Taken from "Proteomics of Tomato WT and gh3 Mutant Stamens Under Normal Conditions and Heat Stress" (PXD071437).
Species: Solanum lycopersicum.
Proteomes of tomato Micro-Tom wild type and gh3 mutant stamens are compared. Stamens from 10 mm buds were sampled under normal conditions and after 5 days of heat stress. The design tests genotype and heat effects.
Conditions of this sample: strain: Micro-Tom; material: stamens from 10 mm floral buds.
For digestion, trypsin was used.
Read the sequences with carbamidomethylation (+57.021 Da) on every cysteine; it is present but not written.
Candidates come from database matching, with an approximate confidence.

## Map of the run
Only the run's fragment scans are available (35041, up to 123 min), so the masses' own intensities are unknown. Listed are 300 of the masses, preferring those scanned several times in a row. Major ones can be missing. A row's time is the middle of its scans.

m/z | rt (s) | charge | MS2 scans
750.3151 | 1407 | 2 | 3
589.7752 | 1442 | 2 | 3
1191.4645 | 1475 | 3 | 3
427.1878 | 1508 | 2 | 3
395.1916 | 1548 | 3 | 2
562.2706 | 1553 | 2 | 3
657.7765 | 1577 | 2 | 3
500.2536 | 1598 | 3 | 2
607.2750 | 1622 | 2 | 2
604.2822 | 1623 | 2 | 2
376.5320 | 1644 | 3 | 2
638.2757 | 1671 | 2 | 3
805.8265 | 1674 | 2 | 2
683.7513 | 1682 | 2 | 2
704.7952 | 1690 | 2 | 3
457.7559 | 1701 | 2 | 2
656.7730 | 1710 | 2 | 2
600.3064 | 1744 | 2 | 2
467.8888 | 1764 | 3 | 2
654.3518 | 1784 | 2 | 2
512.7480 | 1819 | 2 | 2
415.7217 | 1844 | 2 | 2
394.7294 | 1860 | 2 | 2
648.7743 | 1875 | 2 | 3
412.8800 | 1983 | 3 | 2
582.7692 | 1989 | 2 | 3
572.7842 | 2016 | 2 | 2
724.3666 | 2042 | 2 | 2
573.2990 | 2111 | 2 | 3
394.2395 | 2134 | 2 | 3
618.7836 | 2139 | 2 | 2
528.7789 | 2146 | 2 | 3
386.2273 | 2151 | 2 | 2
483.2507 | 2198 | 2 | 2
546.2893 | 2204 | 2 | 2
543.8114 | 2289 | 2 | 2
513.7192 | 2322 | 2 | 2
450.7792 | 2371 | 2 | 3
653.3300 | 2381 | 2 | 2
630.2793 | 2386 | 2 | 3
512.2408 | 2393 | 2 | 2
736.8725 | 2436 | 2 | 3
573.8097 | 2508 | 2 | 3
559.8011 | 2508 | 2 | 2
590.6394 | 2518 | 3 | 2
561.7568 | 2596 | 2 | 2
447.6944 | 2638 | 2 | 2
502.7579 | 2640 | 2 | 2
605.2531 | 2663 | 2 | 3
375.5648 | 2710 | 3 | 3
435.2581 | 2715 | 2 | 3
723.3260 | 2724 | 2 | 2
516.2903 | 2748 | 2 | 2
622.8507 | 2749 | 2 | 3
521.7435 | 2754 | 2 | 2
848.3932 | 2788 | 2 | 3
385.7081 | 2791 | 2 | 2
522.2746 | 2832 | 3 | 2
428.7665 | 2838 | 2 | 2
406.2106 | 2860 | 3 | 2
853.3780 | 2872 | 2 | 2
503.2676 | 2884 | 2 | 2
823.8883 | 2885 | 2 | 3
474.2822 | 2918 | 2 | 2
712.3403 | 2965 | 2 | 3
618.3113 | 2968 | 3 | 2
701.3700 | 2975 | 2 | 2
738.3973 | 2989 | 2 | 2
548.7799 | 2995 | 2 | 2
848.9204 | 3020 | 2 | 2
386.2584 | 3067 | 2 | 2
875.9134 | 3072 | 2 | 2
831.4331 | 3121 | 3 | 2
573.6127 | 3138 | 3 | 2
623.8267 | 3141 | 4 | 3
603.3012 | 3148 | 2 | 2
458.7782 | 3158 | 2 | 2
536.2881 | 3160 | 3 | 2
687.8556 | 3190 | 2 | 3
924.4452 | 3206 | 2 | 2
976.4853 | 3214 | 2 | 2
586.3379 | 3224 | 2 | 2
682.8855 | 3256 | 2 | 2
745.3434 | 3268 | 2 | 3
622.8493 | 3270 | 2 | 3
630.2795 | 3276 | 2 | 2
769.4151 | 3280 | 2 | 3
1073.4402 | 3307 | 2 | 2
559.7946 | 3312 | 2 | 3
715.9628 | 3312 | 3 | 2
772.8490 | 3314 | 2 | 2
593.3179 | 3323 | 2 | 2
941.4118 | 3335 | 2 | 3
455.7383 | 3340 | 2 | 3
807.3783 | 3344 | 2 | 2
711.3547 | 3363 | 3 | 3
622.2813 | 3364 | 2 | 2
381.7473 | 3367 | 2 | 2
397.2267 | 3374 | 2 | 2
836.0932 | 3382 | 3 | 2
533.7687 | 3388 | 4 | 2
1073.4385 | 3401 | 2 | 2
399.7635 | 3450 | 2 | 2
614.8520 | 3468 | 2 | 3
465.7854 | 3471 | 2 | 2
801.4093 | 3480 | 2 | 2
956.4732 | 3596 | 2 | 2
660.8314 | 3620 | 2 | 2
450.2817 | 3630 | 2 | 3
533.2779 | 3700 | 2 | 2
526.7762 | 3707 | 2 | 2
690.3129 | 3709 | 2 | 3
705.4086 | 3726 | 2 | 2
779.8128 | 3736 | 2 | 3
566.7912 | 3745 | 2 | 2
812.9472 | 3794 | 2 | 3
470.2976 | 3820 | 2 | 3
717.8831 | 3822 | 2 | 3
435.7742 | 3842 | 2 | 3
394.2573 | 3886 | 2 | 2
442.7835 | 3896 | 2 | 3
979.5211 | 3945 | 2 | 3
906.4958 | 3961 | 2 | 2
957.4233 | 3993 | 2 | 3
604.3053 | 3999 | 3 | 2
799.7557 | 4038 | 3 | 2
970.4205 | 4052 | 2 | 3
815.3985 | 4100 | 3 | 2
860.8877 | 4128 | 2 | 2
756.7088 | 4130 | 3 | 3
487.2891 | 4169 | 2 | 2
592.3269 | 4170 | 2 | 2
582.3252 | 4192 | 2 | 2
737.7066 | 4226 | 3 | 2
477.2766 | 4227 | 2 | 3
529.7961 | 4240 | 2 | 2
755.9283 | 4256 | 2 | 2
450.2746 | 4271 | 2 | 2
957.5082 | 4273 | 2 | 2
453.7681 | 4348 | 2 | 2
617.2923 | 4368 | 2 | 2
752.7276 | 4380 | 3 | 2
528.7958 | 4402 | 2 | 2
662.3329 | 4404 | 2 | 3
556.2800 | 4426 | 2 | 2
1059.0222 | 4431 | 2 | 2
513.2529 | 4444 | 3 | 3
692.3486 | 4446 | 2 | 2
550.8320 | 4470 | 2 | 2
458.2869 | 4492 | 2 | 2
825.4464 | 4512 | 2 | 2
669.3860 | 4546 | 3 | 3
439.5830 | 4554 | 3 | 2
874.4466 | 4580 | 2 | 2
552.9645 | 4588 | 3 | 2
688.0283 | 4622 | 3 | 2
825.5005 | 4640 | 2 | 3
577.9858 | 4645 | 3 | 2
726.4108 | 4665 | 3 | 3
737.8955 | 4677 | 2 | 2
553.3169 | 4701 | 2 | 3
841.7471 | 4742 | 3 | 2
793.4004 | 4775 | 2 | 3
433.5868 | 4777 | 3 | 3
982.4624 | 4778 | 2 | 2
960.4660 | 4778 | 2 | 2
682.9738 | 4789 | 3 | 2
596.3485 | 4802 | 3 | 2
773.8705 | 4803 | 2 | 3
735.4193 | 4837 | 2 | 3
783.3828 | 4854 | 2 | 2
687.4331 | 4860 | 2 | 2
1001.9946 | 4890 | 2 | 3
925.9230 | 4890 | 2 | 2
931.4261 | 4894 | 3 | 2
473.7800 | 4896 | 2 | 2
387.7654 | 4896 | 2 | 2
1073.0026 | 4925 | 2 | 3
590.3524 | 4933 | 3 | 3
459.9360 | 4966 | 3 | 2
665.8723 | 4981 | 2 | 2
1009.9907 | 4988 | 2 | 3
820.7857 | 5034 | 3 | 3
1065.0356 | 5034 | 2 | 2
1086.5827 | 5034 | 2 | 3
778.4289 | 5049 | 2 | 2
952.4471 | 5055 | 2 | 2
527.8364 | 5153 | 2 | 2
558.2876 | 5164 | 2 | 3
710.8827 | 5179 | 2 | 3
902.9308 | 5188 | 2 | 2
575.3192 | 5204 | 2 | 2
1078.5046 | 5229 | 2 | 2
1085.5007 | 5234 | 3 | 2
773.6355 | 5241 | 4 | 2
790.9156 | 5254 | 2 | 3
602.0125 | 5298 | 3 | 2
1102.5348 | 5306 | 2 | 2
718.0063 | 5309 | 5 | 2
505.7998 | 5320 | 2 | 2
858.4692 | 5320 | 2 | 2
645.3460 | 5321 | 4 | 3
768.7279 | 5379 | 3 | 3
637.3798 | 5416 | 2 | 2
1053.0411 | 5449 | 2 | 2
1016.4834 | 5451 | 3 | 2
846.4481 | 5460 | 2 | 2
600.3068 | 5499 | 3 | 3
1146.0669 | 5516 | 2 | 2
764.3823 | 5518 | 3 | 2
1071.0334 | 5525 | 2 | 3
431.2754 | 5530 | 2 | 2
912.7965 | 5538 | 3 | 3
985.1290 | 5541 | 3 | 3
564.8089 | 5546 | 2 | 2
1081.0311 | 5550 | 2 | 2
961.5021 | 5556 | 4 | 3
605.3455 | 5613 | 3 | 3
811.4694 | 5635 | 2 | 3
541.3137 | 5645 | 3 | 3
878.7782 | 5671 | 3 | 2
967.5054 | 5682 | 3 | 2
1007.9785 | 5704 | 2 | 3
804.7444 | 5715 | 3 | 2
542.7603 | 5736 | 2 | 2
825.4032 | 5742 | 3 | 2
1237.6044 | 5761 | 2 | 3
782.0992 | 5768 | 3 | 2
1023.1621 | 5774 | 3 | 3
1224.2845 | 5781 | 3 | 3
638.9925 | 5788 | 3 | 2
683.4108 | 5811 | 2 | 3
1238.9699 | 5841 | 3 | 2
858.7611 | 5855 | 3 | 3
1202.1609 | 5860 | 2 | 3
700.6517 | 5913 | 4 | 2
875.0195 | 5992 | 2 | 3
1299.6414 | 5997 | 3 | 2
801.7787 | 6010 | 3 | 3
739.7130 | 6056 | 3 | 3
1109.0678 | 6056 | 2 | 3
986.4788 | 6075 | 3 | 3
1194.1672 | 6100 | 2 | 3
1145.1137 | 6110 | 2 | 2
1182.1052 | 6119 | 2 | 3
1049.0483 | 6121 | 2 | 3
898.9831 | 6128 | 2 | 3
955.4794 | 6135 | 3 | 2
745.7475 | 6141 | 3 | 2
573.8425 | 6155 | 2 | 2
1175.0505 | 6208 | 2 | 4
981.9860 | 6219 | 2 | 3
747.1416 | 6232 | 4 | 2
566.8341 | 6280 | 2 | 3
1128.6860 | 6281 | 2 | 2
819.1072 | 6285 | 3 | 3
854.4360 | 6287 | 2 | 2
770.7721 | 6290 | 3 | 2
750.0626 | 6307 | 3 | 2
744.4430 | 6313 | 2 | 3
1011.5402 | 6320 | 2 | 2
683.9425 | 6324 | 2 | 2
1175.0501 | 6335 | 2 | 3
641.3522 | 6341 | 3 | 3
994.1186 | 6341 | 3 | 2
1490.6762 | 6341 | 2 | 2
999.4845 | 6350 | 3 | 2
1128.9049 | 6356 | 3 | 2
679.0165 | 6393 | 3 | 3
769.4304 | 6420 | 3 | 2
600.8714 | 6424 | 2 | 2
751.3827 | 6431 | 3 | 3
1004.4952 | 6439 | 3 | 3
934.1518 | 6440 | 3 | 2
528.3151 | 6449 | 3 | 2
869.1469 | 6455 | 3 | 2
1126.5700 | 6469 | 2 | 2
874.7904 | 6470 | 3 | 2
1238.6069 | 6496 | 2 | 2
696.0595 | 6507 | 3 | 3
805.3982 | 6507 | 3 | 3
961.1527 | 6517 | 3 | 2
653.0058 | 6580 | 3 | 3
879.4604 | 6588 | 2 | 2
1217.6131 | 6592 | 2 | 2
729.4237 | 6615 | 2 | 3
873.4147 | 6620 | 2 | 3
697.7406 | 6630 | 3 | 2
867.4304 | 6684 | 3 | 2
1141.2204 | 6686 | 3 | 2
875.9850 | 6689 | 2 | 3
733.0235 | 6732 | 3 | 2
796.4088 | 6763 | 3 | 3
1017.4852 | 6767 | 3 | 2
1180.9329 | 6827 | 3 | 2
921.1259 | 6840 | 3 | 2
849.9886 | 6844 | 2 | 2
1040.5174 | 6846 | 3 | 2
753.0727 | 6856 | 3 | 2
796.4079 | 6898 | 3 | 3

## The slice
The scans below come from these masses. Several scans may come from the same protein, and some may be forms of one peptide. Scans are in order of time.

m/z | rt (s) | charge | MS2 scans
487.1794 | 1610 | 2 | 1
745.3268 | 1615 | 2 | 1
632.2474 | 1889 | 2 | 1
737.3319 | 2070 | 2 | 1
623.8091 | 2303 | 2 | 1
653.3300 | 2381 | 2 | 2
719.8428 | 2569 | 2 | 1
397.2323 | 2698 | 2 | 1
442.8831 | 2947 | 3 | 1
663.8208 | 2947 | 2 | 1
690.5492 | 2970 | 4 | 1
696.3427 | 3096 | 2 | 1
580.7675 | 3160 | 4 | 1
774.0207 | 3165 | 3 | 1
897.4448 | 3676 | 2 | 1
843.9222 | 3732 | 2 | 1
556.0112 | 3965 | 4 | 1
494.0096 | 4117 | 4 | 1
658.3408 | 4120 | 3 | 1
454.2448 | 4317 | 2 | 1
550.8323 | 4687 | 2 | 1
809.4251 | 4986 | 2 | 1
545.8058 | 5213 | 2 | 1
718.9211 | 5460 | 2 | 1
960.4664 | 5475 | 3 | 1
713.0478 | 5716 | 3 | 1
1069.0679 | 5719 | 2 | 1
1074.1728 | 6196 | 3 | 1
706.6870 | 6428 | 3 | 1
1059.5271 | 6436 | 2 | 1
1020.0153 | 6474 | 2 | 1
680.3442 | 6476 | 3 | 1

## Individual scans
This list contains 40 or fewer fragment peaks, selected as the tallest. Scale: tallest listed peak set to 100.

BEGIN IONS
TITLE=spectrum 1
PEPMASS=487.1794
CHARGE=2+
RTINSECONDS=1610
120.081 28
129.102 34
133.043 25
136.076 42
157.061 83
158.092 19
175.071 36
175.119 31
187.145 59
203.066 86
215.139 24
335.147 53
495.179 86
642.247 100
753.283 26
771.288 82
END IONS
Candidate peptides:
  SDEFCCR, 0.99
Source protein: Osmotin-like protein (Q41350)
Fragment assignments: 120.081 imm F | 133.043 imm C(cam) | 158.092 y1-NH3 | 175.071 a2 | 175.119 y1 | 203.066 b2 | 335.147 y2 | 495.179 y3 | 642.247 y4 | 753.283 y5-H2O | 771.288 y5

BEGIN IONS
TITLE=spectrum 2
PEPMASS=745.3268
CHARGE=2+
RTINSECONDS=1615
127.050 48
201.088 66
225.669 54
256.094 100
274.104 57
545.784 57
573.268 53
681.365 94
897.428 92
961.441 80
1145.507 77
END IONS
Candidate peptides:
  GSEAPSPEAGPDTM(+15.99)K, 0.60
  none of these, 0.40
Source protein: EF-hand domain-containing protein (LOC101257045, A0A3Q7J5D9), if the peptide is right
Fragment assignments: 127.050 b2-H2O | 201.088 int EA | 256.094 b3-H2O | 274.104 b3 | 573.268 y11²⁺ | 897.428 y9-CH4SO | 961.441 y9 | 1145.507 y11

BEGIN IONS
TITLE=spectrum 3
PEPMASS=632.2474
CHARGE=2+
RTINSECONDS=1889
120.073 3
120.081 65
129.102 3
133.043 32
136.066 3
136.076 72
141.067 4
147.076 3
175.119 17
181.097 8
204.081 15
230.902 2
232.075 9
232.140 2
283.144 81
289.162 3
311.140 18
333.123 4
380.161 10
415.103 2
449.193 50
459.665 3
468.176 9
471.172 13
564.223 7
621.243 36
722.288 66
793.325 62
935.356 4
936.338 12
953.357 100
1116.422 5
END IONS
Candidate peptides:
  FYCATGDCGGR, 0.99
Source protein: Osmotin-like protein (Q41350)
Fragment assignments: 120.081 imm F | 133.043 imm C(cam) | 136.076 imm Y | 175.119 y1 | 204.081 int CA-CO | 232.075 int CA | 232.140 y2 | 283.144 a2 | 289.162 y3 | 311.140 b2 | 333.123 int CAT | 449.193 y4 | 468.176 y9-H2O²⁺ | 471.172 b3 | 564.223 y5 | 621.243 y6 | 722.288 y7 | 793.325 y8 | 936.338 y9-NH3 | 953.357 y9 | 1116.422 y10

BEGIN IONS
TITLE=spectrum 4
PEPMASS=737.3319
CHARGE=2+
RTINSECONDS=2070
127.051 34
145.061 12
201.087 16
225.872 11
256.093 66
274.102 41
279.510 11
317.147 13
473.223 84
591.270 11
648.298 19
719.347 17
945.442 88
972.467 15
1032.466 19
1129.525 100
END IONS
Candidate peptides:
  GSEAPSPEAGPDTMK, 0.99
Source protein: EF-hand domain-containing protein (LOC101257045, A0A3Q7J5D9)
Fragment assignments: 127.051 b2-H2O | 145.061 b2 | 201.087 int EA | 256.093 b3-H2O | 274.102 b3 | 473.223 y9²⁺ | 591.270 y5 | 648.298 y6 | 719.347 y7 | 945.442 y9 | 1032.466 y10 | 1129.525 y11

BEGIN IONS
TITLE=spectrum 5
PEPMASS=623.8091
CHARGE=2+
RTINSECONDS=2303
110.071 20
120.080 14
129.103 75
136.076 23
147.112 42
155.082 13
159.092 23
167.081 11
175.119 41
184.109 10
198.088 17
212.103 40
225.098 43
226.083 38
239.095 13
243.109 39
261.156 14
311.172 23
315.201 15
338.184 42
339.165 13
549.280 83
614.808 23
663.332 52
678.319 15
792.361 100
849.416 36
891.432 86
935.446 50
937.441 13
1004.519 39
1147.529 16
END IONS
Candidate peptides:
  QNIVNEPYNR, 0.90
Source protein: ENTH domain-containing protein (A0A3Q7J449)
Fragment assignments: 136.076 imm Y | 175.119 y1 | 225.098 b2-H2O | 226.083 b2-NH3 | 243.109 b2 | 338.184 b3-H2O | 339.165 b3-NH3 | 549.280 y4 | 614.808 p-H2O²⁺ | 678.319 y5 | 792.361 y6 | 891.432 y7 | 1004.519 y8

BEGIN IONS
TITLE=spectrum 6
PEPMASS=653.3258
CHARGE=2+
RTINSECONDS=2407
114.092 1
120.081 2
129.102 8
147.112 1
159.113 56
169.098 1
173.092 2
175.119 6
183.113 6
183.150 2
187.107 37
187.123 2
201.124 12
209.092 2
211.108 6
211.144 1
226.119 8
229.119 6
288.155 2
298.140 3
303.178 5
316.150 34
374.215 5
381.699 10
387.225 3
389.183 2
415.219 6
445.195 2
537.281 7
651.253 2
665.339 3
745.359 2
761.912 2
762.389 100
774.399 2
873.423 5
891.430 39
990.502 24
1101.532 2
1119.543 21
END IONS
Candidate peptides:
  SVEVEPQYAGAR, 0.99
Source protein: a variant or close relative of Serine/threonine-protein phosphatase 5 (PP5, Q84K11)
Fragment assignments: 159.113 a2 | 169.098 b2-H2O | 175.119 y1 | 187.107 b2 | 201.124 int VE-CO | 211.108 int VE-H2O | 226.119 int PQ | 229.119 int VE | 288.155 a3 | 298.140 b3-H2O | 303.178 y3 | 316.150 b3 | 374.215 y4 | 381.699 y7²⁺ | 387.225 a4 | 389.183 int PQY | 415.219 b4 | 537.281 y5 | 665.339 y6 | 745.359 y7-NH3 | 762.389 y7 | 873.423 y8-H2O | 891.430 y8 | 990.502 y9 | 1101.532 y10-H2O | 1119.543 y10

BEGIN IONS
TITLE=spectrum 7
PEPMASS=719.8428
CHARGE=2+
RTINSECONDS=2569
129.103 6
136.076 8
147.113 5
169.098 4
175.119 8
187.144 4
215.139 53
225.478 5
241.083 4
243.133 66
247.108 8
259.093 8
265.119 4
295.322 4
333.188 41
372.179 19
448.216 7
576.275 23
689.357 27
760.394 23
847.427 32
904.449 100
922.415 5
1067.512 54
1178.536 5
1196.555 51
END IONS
Candidate peptides:
  LEEYGSAIQDGTR, 0.99
Source protein: Serine/threonine-protein phosphatase 5 (PP5, Q84K11)
Fragment assignments: 136.076 imm Y | 175.119 y1 | 215.139 a2 | 241.083 int EE-H2O | 243.133 b2 | 259.093 int EE | 333.188 y3 | 372.179 b3 | 448.216 y4 | 576.275 y5 | 689.357 y6 | 760.394 y7 | 847.427 y8 | 904.449 y9 | 1067.512 y10 | 1178.536 y11-H2O | 1196.555 y11

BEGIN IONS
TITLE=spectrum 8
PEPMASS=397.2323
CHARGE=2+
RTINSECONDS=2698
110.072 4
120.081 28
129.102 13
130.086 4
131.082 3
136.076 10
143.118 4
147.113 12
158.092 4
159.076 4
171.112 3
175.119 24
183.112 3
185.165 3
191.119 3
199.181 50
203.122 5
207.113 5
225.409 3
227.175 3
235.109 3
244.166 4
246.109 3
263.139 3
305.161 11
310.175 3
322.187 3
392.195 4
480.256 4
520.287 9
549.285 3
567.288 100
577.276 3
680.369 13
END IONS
Candidate peptides:
  IISASFR, 0.98
Source protein: Copper transport protein (LOC101247486, A0A3Q7F6N1)
Fragment assignments: 120.081 imm F | 131.082 int SA-CO | 158.092 y1-NH3 | 159.076 int SA | 175.119 y1 | 199.181 a2 | 207.113 int SF-CO | 227.175 b2 | 235.109 int SF | 246.109 int SAS | 305.161 y2-NH3 | 322.187 y2 | 392.195 y3-NH3 | 480.256 y4 | 567.288 y5 | 680.369 y6

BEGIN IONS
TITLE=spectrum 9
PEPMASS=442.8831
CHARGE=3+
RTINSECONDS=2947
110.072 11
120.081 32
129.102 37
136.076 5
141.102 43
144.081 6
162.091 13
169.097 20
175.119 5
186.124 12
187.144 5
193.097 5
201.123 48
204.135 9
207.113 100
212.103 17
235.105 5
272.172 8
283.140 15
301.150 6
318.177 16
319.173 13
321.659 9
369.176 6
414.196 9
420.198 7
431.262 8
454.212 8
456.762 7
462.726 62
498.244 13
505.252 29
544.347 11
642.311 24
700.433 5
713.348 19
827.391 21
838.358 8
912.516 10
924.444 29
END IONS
Candidate peptides:
  SFPAPNAHWSGR, 0.99
Source protein: Osmotin-like protein (Q41350)
Fragment assignments: 110.072 imm H | 120.081 imm F | 141.102 int PA-CO | 169.097 int PA | 175.119 y1 | 207.113 a2 | 212.103 int PN | 235.105 b2 | 283.140 int APN | 319.173 y3 | 321.659 y5²⁺ | 414.196 y7²⁺ | 420.198 int PNAH | 454.212 y8-NH3²⁺ | 462.726 y8²⁺ | 498.244 y9²⁺ | 505.252 y4 | 642.311 y5 | 713.348 y6 | 827.391 y7 | 924.444 y8

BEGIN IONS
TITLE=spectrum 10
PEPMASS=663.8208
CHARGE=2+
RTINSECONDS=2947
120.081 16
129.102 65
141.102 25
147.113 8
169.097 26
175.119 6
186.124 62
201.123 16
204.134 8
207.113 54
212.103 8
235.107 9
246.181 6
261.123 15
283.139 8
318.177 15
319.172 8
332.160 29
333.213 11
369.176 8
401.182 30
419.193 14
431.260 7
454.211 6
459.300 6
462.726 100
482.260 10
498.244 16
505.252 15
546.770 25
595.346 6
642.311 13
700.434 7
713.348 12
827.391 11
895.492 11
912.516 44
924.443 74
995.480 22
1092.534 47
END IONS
Same neutral mass as scan 9, in a different charge state and at about the same time. Shared peaks include that scan's y3, y4, y5, y6, y7, y8, y8²⁺ and y9²⁺.
Candidate peptides:
  SFPAPNAHWSGR, 0.99
Source protein: Osmotin-like protein (Q41350)
Fragment assignments: 120.081 imm F | 141.102 int PA-CO | 169.097 int PA | 175.119 y1 | 207.113 a2 | 212.103 int PN | 235.107 b2 | 283.139 int APN | 319.172 y3 | 332.160 b3 | 454.211 y8-NH3²⁺ | 462.726 y8²⁺ | 498.244 y9²⁺ | 505.252 y4 | 546.770 y10²⁺ | 642.311 y5 | 713.348 y6 | 827.391 y7 | 924.443 y8 | 995.480 y9 | 1092.534 y10

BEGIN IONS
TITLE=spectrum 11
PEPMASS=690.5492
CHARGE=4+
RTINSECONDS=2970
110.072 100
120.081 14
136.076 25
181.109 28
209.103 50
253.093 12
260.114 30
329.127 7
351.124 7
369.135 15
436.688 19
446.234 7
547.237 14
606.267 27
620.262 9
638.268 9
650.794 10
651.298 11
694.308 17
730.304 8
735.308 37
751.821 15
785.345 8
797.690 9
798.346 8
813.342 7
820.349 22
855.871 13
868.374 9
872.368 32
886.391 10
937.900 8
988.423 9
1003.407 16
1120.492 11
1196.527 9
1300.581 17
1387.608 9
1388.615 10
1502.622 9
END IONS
Candidate peptides:
  HACPATFTYAHDSPSLMHECSSPR, 0.99
Source protein: Osmotin-like protein (Q41350)
Fragment assignments: 110.072 imm H | 120.081 imm F | 136.076 imm Y | 181.109 a2 | 209.103 b2 | 253.093 int HD | 260.114 b5-H2O²⁺ | 329.127 int ACP | 351.124 b3-H2O | 369.135 b3 | 436.688 y7²⁺ | 446.234 y4 | 547.237 y14³⁺ | 606.267 y5 | 620.262 b6-H2O | 638.268 b6 | 650.794 y11²⁺ | 651.298 y11²⁺ M+1 | 694.308 y12²⁺ | 730.304 b13²⁺ | 735.308 y6 | 751.821 y13²⁺ | 785.345 b7 | 797.690 y21³⁺ | 813.342 b15-H2O²⁺ | 820.349 y14²⁺ | 855.871 y15²⁺ | 868.374 b8-H2O | 872.368 y7 | 886.391 b8 | 1003.407 y8 | 1120.492 b10 | 1300.581 y11 | 1387.608 y12 | 1388.615 y12 M+1 | 1502.622 y13

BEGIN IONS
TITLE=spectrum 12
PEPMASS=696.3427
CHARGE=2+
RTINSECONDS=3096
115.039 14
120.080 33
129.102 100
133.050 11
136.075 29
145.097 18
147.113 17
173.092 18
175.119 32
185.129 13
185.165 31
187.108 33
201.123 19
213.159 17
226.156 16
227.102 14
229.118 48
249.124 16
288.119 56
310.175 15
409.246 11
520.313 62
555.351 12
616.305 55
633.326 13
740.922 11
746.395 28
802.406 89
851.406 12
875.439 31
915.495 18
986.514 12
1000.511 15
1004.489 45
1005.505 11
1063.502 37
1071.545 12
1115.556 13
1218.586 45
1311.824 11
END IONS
Candidate peptides:
  FEEAISVPESQR, 0.95
Source protein: Serine/threonine-protein phosphatase 5 (PP5, Q84K11)
Fragment assignments: 120.080 imm F | 175.119 y1 | 249.124 a2 | 616.305 y5 | 802.406 y7 | 915.495 y8 | 986.514 y9 | 1115.556 y10

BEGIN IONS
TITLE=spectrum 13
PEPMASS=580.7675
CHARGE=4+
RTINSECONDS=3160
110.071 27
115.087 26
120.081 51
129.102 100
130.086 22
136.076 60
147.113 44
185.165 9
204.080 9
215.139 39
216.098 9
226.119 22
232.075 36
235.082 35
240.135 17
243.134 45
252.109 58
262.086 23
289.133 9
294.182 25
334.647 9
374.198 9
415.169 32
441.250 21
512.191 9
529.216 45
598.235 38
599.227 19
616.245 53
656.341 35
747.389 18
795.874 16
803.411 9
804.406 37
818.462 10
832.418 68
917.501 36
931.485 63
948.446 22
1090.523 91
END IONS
Candidate peptides:
  NHYNSPQTCKPSSYSQFFK, 0.99
Source protein: Osmotin-like protein (Q41350)
Fragment assignments: 110.071 imm H | 120.081 imm F | 129.102 y1-H2O | 130.086 y1-NH3 | 136.076 imm Y | 147.113 y1 | 216.098 int SQ | 226.119 int PQ | 235.082 b2-NH3 | 252.109 b2 | 262.086 int TC | 289.133 int CK | 294.182 y2 | 415.169 b3 | 441.250 y3 | 512.191 b4-NH3 | 529.216 b4 | 598.235 b5-H2O | 599.227 b5-NH3 | 616.245 b5 | 656.341 y5 | 795.874 y13-NH3²⁺ | 1090.523 y9

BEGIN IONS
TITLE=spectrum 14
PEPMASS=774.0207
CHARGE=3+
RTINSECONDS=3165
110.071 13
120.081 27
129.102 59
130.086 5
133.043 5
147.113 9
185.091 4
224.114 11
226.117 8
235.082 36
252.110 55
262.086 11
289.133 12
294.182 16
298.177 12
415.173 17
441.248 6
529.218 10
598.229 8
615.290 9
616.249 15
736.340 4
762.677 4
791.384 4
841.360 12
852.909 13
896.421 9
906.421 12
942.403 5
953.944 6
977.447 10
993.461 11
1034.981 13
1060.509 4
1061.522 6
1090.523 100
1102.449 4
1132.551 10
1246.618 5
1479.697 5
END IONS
Same neutral mass as scan 13, in a different charge state and at about the same time. Shared peaks include that scan's b2, b3, b4, b5, y1, y2, y3 and y9.
Candidate peptides:
  NHYNSPQTCKPSSYSQFFK, 0.99
Source protein: Osmotin-like protein (Q41350)
Fragment assignments: 110.071 imm H | 120.081 imm F | 129.102 y1-H2O | 130.086 y1-NH3 | 133.043 imm C(cam) | 147.113 y1 | 185.091 int SP | 224.114 a2 | 235.082 b2-NH3 | 252.110 b2 | 262.086 int TC | 289.133 int CK | 294.182 y2 | 415.173 b3 | 441.248 y3 | 529.218 b4 | 598.229 b5-H2O | 615.290 int PQTCK | 616.249 b5 | 841.360 b7 | 852.909 y14²⁺ | 896.421 y15²⁺ | 906.421 y7 | 942.403 b8 | 993.461 y8 | 1034.981 y17²⁺ | 1090.523 y9 | 1102.449 b9 | 1479.697 y12

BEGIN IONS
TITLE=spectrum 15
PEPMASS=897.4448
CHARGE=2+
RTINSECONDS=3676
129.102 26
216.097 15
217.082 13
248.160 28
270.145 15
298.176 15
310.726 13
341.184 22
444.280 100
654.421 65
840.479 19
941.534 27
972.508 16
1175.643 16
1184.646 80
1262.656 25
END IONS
Candidate peptides:
  STVDESSFTGEPLPVTK, 0.90
Source protein: P-type ATPase A domain-containing protein (A0A3Q7EQS6)
Fragment assignments: 129.102 y1-H2O | 217.082 int ES | 248.160 y2 | 270.145 b3-H2O | 298.176 int PVT | 444.280 y4 | 654.421 y6 | 840.479 y8 | 941.534 y9 | 1175.643 y11 | 1262.656 y12

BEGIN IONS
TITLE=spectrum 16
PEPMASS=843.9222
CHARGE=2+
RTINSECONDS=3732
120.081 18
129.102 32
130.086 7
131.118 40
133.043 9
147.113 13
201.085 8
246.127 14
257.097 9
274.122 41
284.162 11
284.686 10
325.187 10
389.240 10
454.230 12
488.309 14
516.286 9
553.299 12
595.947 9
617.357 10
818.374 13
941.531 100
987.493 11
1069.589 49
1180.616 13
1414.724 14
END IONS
Candidate peptides:
  LCTDQGAPNIEVLEK, 0.99
Source protein: EF-hand domain-containing protein (LOC101257045, A0A3Q7J5D9)
Fragment assignments: 129.102 y1-H2O | 130.086 y1-NH3 | 133.043 imm C(cam) | 147.113 y1 | 246.127 a2 | 274.122 b2 | 325.187 int PNI | 389.240 y3 | 454.230 int PNIE | 488.309 y4 | 553.299 int PNIEV | 617.357 y5 | 941.531 y8 | 1069.589 y10 | 1180.616 y11-NH3

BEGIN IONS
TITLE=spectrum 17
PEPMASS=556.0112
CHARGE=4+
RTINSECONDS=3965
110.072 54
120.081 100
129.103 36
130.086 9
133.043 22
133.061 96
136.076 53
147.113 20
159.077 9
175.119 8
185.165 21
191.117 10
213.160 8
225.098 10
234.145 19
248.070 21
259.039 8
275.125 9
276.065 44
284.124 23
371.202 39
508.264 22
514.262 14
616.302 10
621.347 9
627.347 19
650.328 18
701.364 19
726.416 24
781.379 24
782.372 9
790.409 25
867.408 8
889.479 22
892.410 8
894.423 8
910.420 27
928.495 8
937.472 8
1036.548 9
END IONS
Candidate peptides:
  DCVLLREDYFECLHHSK, 0.99
Source protein: NADH dehydrogenase [ubiquinone] iron-sulfur protein 5-B (LOC101247776, A0A3Q7IP16)
Fragment assignments: 110.072 imm H | 120.081 imm F | 129.103 y1-H2O | 130.086 y1-NH3 | 133.043 imm C(cam) | 136.076 imm Y | 147.113 y1 | 185.165 int VL-CO | 213.160 int VL | 225.098 int HS | 234.145 y2 | 248.070 a2 | 275.125 int HH | 276.065 b2 | 371.202 y3 | 508.264 y4 | 514.262 int LRED | 616.302 y14³⁺ | 621.347 y5 | 781.379 y6 | 867.408 y13²⁺ | 892.410 y7-H2O | 910.420 y7

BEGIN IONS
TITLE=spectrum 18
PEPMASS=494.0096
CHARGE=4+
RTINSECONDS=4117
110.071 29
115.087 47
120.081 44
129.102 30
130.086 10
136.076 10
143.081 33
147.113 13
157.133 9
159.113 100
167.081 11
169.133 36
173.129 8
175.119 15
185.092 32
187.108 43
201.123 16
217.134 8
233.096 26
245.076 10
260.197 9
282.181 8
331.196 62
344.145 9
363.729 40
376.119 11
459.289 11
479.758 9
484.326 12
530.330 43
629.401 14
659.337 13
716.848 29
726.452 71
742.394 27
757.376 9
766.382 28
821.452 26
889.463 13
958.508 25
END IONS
Candidate peptides:
  AALSVVDEMVHAQYKPSK, 0.99
Source protein: Pentatricopeptide repeat-containing protein-mitochondrial domain-containing protein (LOC101244583, A0A3Q7GGM5)
Fragment assignments: 110.071 imm H | 115.087 a2 | 129.102 y1-H2O | 130.086 y1-NH3 | 136.076 imm Y | 143.081 b2 | 147.113 y1 | 331.196 y3 | 344.145 int VDE | 376.119 int DEM | 459.289 y4 | 479.758 y8²⁺ | 659.337 y11²⁺ | 716.848 y12²⁺ | 757.376 y13-H2O²⁺ | 766.382 y13²⁺ | 821.452 y7 | 958.508 y8

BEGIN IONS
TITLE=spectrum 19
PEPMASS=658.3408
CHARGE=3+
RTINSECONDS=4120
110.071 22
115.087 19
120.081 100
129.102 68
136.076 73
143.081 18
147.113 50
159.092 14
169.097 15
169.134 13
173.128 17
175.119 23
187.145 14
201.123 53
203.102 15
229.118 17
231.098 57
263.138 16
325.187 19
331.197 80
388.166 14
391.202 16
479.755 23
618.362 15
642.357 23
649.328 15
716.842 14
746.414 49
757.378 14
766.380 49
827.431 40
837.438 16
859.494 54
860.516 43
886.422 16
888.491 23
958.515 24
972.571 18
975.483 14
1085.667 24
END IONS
The same neutral mass as scan 18, at another charge and at about the same time. Recurring here: that scan's b2, y1, y3, y8, y8²⁺, y12²⁺ and y13²⁺.
Candidate peptides:
  AALSVVDEMVHAQYKPSK, 0.90
Source protein: Pentatricopeptide repeat-containing protein-mitochondrial domain-containing protein (LOC101244583, A0A3Q7GGM5)
Fragment assignments: 110.071 imm H | 115.087 a2 | 129.102 y1-H2O | 136.076 imm Y | 143.081 b2 | 147.113 y1 | 325.187 b4-H2O | 331.197 y3 | 479.755 y8²⁺ | 716.842 y12²⁺ | 757.378 y13-H2O²⁺ | 766.380 y13²⁺ | 958.515 y8

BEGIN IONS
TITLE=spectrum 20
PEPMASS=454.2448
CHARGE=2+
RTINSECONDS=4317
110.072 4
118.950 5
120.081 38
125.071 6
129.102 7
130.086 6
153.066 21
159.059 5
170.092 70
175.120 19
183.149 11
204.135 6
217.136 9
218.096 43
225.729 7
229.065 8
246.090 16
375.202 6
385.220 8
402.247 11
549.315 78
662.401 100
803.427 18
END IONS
Candidate peptides:
  NMLFNLR, 0.99
Source protein: Pentatricopeptide repeat-containing protein-mitochondrial domain-containing protein (LOC101244583, A0A3Q7GGM5)
Fragment assignments: 120.081 imm F | 175.120 y1 | 218.096 a2 | 229.065 b2-NH3 | 246.090 b2 | 375.202 int LFN | 385.220 y3-NH3 | 402.247 y3 | 549.315 y4 | 662.401 y5

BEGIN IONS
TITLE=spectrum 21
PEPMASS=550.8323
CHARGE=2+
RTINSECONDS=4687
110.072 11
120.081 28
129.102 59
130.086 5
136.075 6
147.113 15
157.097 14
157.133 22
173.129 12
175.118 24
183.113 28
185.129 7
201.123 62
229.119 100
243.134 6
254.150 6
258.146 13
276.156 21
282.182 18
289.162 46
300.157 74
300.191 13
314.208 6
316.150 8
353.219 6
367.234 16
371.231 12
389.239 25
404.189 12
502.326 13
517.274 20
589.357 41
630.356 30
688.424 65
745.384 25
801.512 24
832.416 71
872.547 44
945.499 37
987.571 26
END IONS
Candidate peptides:
  LDALVSIIEK, 0.99
Source protein: Pentatricopeptide repeat-containing protein-mitochondrial domain-containing protein (LOC101244583, A0A3Q7GGM5)
Fragment assignments: 129.102 y1-H2O | 130.086 y1-NH3 | 147.113 y1 | 157.133 int AL-CO | 185.129 int AL | 201.123 a2 | 229.119 b2 | 243.134 int IE | 258.146 y2-H2O | 276.156 y2 | 282.182 int LVS-H2O | 300.157 b3 | 300.191 int LVS | 314.208 int SII | 371.231 y3-H2O | 389.239 y3 | 502.326 y4 | 589.357 y5 | 688.424 y6 | 801.512 y7 | 872.547 y8 | 987.571 y9

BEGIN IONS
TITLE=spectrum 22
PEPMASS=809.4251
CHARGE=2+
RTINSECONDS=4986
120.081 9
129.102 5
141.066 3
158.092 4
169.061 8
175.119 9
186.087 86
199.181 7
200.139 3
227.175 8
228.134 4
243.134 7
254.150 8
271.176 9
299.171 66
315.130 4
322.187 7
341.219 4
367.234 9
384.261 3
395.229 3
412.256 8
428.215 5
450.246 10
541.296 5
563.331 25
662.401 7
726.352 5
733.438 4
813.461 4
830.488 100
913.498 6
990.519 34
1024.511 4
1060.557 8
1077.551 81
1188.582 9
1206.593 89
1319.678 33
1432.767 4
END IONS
Candidate peptides:
  ANLLESCPAVLQFR, 0.99
Source protein: Osmotin-like protein (Q41350)
Fragment assignments: 120.081 imm F | 158.092 a2 | 169.061 b2-NH3 | 175.119 y1 | 186.087 b2 | 199.181 int LL-CO | 200.139 int NL-CO | 227.175 int LL | 228.134 int NL | 243.134 int LE | 271.176 a3 | 299.171 b3 | 322.187 y2 | 341.219 int NLL | 384.261 a4 | 395.229 b4-NH3 | 412.256 b4 | 450.246 y3 | 541.296 b5 | 563.331 y4 | 662.401 y5 | 733.438 y6 | 813.461 y7-NH3 | 830.488 y7 | 990.519 y8 | 1077.551 y9 | 1188.582 y10-H2O | 1206.593 y10 | 1319.678 y11 | 1432.767 y12

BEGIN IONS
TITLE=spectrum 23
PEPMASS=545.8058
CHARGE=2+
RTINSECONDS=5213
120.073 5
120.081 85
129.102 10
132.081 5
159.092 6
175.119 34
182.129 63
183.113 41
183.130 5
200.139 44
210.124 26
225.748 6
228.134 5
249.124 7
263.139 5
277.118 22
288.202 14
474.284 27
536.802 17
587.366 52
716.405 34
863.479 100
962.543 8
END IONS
Candidate peptides:
  QVFELWIR, 0.99
Source protein: Pentatricopeptide repeat-containing protein-mitochondrial domain-containing protein (LOC101244583, A0A3Q7GGM5)
Fragment assignments: 120.081 imm F | 159.092 imm W | 175.119 y1 | 200.139 a2 | 210.124 b2-H2O | 228.134 b2 | 249.124 int FE-CO | 277.118 int FE | 288.202 y2 | 474.284 y3 | 536.802 p-H2O²⁺ | 587.366 y4 | 716.405 y5 | 863.479 y6 | 962.543 y7

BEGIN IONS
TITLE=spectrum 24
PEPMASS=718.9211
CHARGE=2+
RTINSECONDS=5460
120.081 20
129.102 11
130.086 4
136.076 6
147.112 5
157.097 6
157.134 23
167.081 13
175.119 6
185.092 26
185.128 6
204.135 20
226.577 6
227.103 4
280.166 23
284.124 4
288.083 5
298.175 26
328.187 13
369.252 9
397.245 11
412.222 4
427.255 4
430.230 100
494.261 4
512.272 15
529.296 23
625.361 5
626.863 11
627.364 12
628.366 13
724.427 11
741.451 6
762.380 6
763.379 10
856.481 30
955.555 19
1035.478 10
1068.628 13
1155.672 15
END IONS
Candidate peptides:
  ALPSLVDIVVPEGK, 0.99
Source protein: Serine/threonine-protein phosphatase 5 (PP5, Q84K11)
Fragment assignments: 129.102 y1-H2O | 130.086 y1-NH3 | 147.112 y1 | 157.097 int PS-CO | 157.134 a2 | 167.081 int PS-H2O | 185.092 int PS | 185.128 b2 | 204.135 y2 | 227.103 int PE | 280.166 int LPS-H2O | 284.124 int PEG | 298.175 int LPS | 328.187 int LVD | 397.245 int PSLV | 412.222 y4-H2O | 427.255 int VDIV | 430.230 y4 | 512.272 y5-NH3 | 529.296 y5 | 626.863 y12²⁺ | 627.364 y12²⁺ M+1 | 628.366 y6 | 724.427 y7-NH3 | 741.451 y7 | 856.481 y8 | 955.555 y9 | 1068.628 y10 | 1155.672 y11

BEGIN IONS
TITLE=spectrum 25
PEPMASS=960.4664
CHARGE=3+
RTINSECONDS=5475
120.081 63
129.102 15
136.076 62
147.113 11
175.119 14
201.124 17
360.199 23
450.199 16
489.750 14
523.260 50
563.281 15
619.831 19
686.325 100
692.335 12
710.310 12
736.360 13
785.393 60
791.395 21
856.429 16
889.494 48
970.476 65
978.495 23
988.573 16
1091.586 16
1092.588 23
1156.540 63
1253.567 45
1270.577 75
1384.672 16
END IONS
Candidate peptides:
  YSQAIDLYTQAIELNGENAVYYANR, 0.99
Source protein: Serine/threonine-protein phosphatase 5 (PP5, Q84K11)
Fragment assignments: 136.076 imm Y | 175.119 y1 | 360.199 y3 | 450.199 b4 | 523.260 y4 | 563.281 b5 | 686.325 y5 | 692.335 y12²⁺ | 785.393 y6 | 791.395 b7 | 856.429 y7 | 970.476 y8 | 1156.540 y10 | 1270.577 y11

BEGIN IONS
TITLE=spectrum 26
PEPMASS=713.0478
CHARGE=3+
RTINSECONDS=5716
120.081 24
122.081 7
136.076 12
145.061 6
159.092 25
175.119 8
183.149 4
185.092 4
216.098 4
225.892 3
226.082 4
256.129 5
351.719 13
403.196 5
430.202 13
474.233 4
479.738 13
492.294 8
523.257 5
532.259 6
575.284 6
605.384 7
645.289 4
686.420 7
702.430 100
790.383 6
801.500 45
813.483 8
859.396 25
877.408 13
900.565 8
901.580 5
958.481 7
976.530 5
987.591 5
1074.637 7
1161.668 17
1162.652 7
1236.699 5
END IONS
Candidate peptides:
  SPFAATSQSVSSSVVPLGFLR, 0.99
Source protein: Pentatricopeptide repeat-containing protein-mitochondrial domain-containing protein (LOC101244583, A0A3Q7GGM5)
Fragment assignments: 120.081 imm F | 175.119 y1 | 185.092 b2 | 216.098 int SQ | 351.719 y6²⁺ | 403.196 b4 | 474.233 b5 | 492.294 y4 | 575.284 b6 | 605.384 y5 | 702.430 y6 | 790.383 b8 | 801.500 y7 | 859.396 b9-H2O | 877.408 b9 | 900.565 y8 | 958.481 b10-H2O | 987.591 y9 | 1074.637 y10 | 1161.668 y11

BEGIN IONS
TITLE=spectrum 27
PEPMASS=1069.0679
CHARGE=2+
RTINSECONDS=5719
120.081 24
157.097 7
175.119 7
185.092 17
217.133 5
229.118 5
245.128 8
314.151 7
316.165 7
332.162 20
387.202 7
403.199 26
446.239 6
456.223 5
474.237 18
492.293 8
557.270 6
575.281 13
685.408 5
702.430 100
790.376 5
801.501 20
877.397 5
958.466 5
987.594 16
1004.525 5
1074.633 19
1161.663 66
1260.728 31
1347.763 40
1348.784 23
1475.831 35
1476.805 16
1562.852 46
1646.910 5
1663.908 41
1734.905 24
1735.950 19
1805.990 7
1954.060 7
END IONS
The same neutral mass as scan 26, in a different charge state and at about the same time. Shared peaks include scan 26's b9, y1, y4, y6, y7, y9, y10 and y11.
Candidate peptides:
  SPFAATSQSVSSSVVPLGFLR, 0.99
Source protein: Pentatricopeptide repeat-containing protein-mitochondrial domain-containing protein (LOC101244583, A0A3Q7GGM5)
Fragment assignments: 120.081 imm F | 157.097 a2 | 175.119 y1 | 185.092 b2 | 217.133 int PF-CO | 245.128 int PF | 314.151 b3-H2O | 316.165 int PFA | 332.162 b3 | 387.202 int PFAA | 403.199 b4 | 446.239 a5 | 456.223 b5-H2O | 474.237 b5 | 492.293 y4 | 557.270 b6-H2O | 575.281 b6 | 685.408 y6-NH3 | 702.430 y6 | 790.376 b8 | 801.501 y7 | 877.397 b9 | 958.466 b10-H2O | 987.594 y9 | 1074.633 y10 | 1161.663 y11 | 1260.728 y12 | 1347.763 y13 | 1475.831 y14 | 1562.852 y15 | 1663.908 y16 | 1805.990 y18

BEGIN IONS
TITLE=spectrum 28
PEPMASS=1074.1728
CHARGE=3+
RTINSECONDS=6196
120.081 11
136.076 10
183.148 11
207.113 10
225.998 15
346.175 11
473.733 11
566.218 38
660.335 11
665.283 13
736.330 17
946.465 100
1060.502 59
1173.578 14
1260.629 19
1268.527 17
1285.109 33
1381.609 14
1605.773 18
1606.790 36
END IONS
Candidate peptides:
  AYASSKDESAEELFSPFTSLNPLAVACCR, 0.90
Source protein: Pentatricopeptide repeat-containing protein-mitochondrial domain-containing protein (LOC101244583, A0A3Q7GGM5)
Fragment assignments: 120.081 imm F | 136.076 imm Y | 207.113 a2 | 346.175 int PFT | 473.733 y8²⁺ | 566.218 y4 | 660.335 int PFTSLN | 665.283 y5 | 736.330 y6 | 946.465 y8 | 1060.502 y9 | 1173.578 y10 | 1260.629 y11 | 1268.527 b12 | 1381.609 b13 | 1605.773 y14

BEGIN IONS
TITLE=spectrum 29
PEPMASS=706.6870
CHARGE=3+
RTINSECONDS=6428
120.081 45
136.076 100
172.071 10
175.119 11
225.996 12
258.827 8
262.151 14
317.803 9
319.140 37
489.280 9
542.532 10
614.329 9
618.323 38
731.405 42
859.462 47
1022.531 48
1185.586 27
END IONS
Candidate peptides:
  NGFVTLDSVYYQLENLSR, 0.99
Source protein: Pentatricopeptide repeat-containing protein-mitochondrial domain-containing protein (LOC101244583, A0A3Q7GGM5)
Fragment assignments: 120.081 imm F | 136.076 imm Y | 172.071 b2 | 175.119 y1 | 262.151 y2 | 319.140 b3 | 489.280 y4 | 614.329 b6-H2O | 618.323 y5 | 731.405 y6 | 859.462 y7 | 1022.531 y8 | 1185.586 y9

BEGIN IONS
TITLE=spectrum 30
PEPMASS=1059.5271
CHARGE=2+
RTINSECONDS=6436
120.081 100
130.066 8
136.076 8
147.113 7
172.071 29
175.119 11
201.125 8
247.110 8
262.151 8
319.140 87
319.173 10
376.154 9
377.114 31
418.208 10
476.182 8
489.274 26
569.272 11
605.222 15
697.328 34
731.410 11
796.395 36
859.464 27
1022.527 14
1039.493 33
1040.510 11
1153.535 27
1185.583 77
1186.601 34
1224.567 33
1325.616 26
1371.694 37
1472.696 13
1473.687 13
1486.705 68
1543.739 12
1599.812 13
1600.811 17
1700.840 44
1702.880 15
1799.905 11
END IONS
Same neutral mass as scan 29, at another charge and at about the same time. Shared peaks include scan 29's b3, y1, y2, y4, y6, y7, y8 and y9.
Candidate peptides:
  NGFVTLDSVYYQLENLSR, 0.99
Source protein: Pentatricopeptide repeat-containing protein-mitochondrial domain-containing protein (LOC101244583, A0A3Q7GGM5)
Fragment assignments: 120.081 imm F | 136.076 imm Y | 172.071 b2 | 175.119 y1 | 201.125 int VT | 262.151 y2 | 319.140 b3 | 418.208 b4 | 489.274 y4 | 731.410 y6 | 859.464 y7 | 1022.527 y8 | 1185.583 y9 | 1371.694 y11 | 1486.705 y12 | 1599.812 y13 | 1600.811 y13 M+1 | 1700.840 y14 | 1799.905 y15

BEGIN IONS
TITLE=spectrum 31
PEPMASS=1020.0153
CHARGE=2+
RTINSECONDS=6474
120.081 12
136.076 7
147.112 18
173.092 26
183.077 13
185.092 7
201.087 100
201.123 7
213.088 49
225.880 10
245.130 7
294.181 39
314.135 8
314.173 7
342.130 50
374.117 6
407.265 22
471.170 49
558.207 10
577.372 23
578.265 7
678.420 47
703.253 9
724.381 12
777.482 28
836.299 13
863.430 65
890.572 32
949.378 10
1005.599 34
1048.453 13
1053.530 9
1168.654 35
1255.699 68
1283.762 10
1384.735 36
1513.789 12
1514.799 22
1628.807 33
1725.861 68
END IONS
Candidate peptides:
  EALPDEESYDLVTGLLFK, 0.99
Source protein: Pentatricopeptide repeat-containing protein-mitochondrial domain-containing protein (LOC101244583, A0A3Q7GGM5)
Fragment assignments: 120.081 imm F | 136.076 imm Y | 147.112 y1 | 173.092 a2 | 183.077 b2-H2O | 185.092 int PD-CO | 201.087 b2 | 201.123 int VT | 213.088 int PD | 294.181 y2 | 314.173 b3 | 342.130 int PDE | 374.117 int DEE | 407.265 y3 | 471.170 int PDEE | 558.207 int PDEES | 577.372 y5 | 678.420 y6 | 777.482 y7 | 863.430 y15²⁺ | 890.572 y8 | 1005.599 y9 | 1168.654 y10 | 1255.699 y11 | 1384.735 y12 | 1513.789 y13 | 1514.799 y13 M+1 | 1628.807 y14 | 1725.861 y15

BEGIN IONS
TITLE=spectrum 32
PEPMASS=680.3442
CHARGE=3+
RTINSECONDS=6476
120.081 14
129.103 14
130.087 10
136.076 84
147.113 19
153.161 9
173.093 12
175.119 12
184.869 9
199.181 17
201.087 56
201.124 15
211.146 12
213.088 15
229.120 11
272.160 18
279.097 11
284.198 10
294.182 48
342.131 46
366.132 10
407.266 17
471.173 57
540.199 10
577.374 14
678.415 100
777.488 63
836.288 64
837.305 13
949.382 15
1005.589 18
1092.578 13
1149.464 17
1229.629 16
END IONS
The same neutral mass as scan 31, in a different charge state and at about the same time. Recurring here: scan 31's b2, y1, y2, y3, y5, y6, y7 and y9.
Candidate peptides:
  EALPDEESYDLVTGLLFK, 0.99
Source protein: Pentatricopeptide repeat-containing protein-mitochondrial domain-containing protein (LOC101244583, A0A3Q7GGM5)
Fragment assignments: 120.081 imm F | 129.103 y1-H2O | 130.087 y1-NH3 | 136.076 imm Y | 147.113 y1 | 173.093 a2 | 201.087 b2 | 201.124 int VT | 211.146 int LP | 213.088 int PD | 229.120 int DL | 272.160 int TGL | 279.097 int YD | 284.198 int GLL | 294.182 y2 | 342.131 int PDE | 366.132 int SYD | 407.266 y3 | 471.173 int PDEE | 577.374 y5 | 678.415 y6 | 777.488 y7 | 1005.589 y9 | 1149.464 b10

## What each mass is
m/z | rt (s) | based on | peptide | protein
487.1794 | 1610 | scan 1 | SDEFCCR | Osmotin-like protein (Q41350)
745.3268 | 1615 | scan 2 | GSEAPSPEAGPDTM(+15.99)K (uncertain) | EF-hand domain-containing protein (A0A3Q7J5D9), if the peptide is right
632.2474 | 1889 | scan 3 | FYCATGDCGGR | Osmotin-like protein (Q41350)
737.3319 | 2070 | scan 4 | GSEAPSPEAGPDTMK | EF-hand domain-containing protein (A0A3Q7J5D9)
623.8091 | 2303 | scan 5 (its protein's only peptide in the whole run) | QNIVNEPYNR | ENTH domain-containing protein (A0A3Q7J449) (rests on one peptide)
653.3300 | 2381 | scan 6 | SVEVEPQYAGAR | a variant or close relative of PP5
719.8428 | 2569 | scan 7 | LEEYGSAIQDGTR | PP5
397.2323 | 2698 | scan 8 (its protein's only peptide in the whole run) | IISASFR | Copper transport protein (A0A3Q7F6N1) (rests on one peptide)
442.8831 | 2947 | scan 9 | SFPAPNAHWSGR | Osmotin-like protein (Q41350)
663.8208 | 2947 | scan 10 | SFPAPNAHWSGR | Osmotin-like protein (Q41350)
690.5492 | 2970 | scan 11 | HACPATFTYAHDSPSLMHECSSPR | Osmotin-like protein (Q41350)
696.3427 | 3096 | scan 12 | FEEAISVPESQR | PP5
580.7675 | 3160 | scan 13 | NHYNSPQTCKPSSYSQFFK | Osmotin-like protein (Q41350)
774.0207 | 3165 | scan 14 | NHYNSPQTCKPSSYSQFFK | Osmotin-like protein (Q41350)
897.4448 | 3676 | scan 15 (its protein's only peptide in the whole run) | STVDESSFTGEPLPVTK | P-type ATPase A domain-containing protein (A0A3Q7EQS6) (rests on one peptide)
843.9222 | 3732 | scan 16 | LCTDQGAPNIEVLEK | EF-hand domain-containing protein (A0A3Q7J5D9)
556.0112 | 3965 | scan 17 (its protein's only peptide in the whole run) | DCVLLREDYFECLHHSK | NADH dehydrogenase [ubiquinone] iron-sulfur protein 5-B (A0A3Q7IP16) (rests on one peptide)
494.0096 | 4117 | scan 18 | AALSVVDEMVHAQYKPSK | Pentatricopeptide repeat-containing protein-mitochondrial domain-containing protein (A0A3Q7GGM5)
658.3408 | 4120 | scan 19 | AALSVVDEMVHAQYKPSK | Pentatricopeptide repeat-containing protein-mitochondrial domain-containing protein (A0A3Q7GGM5)
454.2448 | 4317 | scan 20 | NMLFNLR | Pentatricopeptide repeat-containing protein-mitochondrial domain-containing protein (A0A3Q7GGM5)
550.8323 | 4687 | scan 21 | LDALVSIIEK | Pentatricopeptide repeat-containing protein-mitochondrial domain-containing protein (A0A3Q7GGM5)
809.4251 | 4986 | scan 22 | ANLLESCPAVLQFR | Osmotin-like protein (Q41350)
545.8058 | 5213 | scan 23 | QVFELWIR | Pentatricopeptide repeat-containing protein-mitochondrial domain-containing protein (A0A3Q7GGM5)
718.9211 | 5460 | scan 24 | ALPSLVDIVVPEGK | PP5
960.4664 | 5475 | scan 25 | YSQAIDLYTQAIELNGENAVYYANR | PP5
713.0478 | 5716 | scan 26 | SPFAATSQSVSSSVVPLGFLR | Pentatricopeptide repeat-containing protein-mitochondrial domain-containing protein (A0A3Q7GGM5)
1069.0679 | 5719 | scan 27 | SPFAATSQSVSSSVVPLGFLR | Pentatricopeptide repeat-containing protein-mitochondrial domain-containing protein (A0A3Q7GGM5)
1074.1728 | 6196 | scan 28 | AYASSKDESAEELFSPFTSLNPLAVACCR | Pentatricopeptide repeat-containing protein-mitochondrial domain-containing protein (A0A3Q7GGM5)
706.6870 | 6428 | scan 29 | NGFVTLDSVYYQLENLSR | Pentatricopeptide repeat-containing protein-mitochondrial domain-containing protein (A0A3Q7GGM5)
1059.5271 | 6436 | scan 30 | NGFVTLDSVYYQLENLSR | Pentatricopeptide repeat-containing protein-mitochondrial domain-containing protein (A0A3Q7GGM5)
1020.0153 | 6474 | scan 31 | EALPDEESYDLVTGLLFK | Pentatricopeptide repeat-containing protein-mitochondrial domain-containing protein (A0A3Q7GGM5)
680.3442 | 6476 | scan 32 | EALPDEESYDLVTGLLFK | Pentatricopeptide repeat-containing protein-mitochondrial domain-containing protein (A0A3Q7GGM5)

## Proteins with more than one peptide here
- Scans 1, 3, 9, 10, 11, 13, 14 and 22: 6 peptides of Osmotin-like protein (Q41350). These scans cover residues 68-79, 93-103, 162-175 and 195-244 of its 252 residues.
- Scans 4 and 16: 2 peptides of EF-hand domain-containing protein (LOC101257045, A0A3Q7J5D9). These scans cover residues 289-303 and 374-388 of its 578 residues. Scan 2 may belong here too.
- Scans 6, 7, 12, 24 and 25: 5 peptides of Serine/threonine-protein phosphatase 5 (PP5, Q84K11) or of its close relatives.
- Scans 18, 19, 20, 21, 23, 26, 27, 28, 29, 30, 31 and 32: 8 peptides of Pentatricopeptide repeat-containing protein-mitochondrial domain-containing protein (LOC101244583, A0A3Q7GGM5). These scans cover residues 60-80, 117-124, 212-229, 268-277, 404-450, 547-564 and 604-610 of its 617 residues.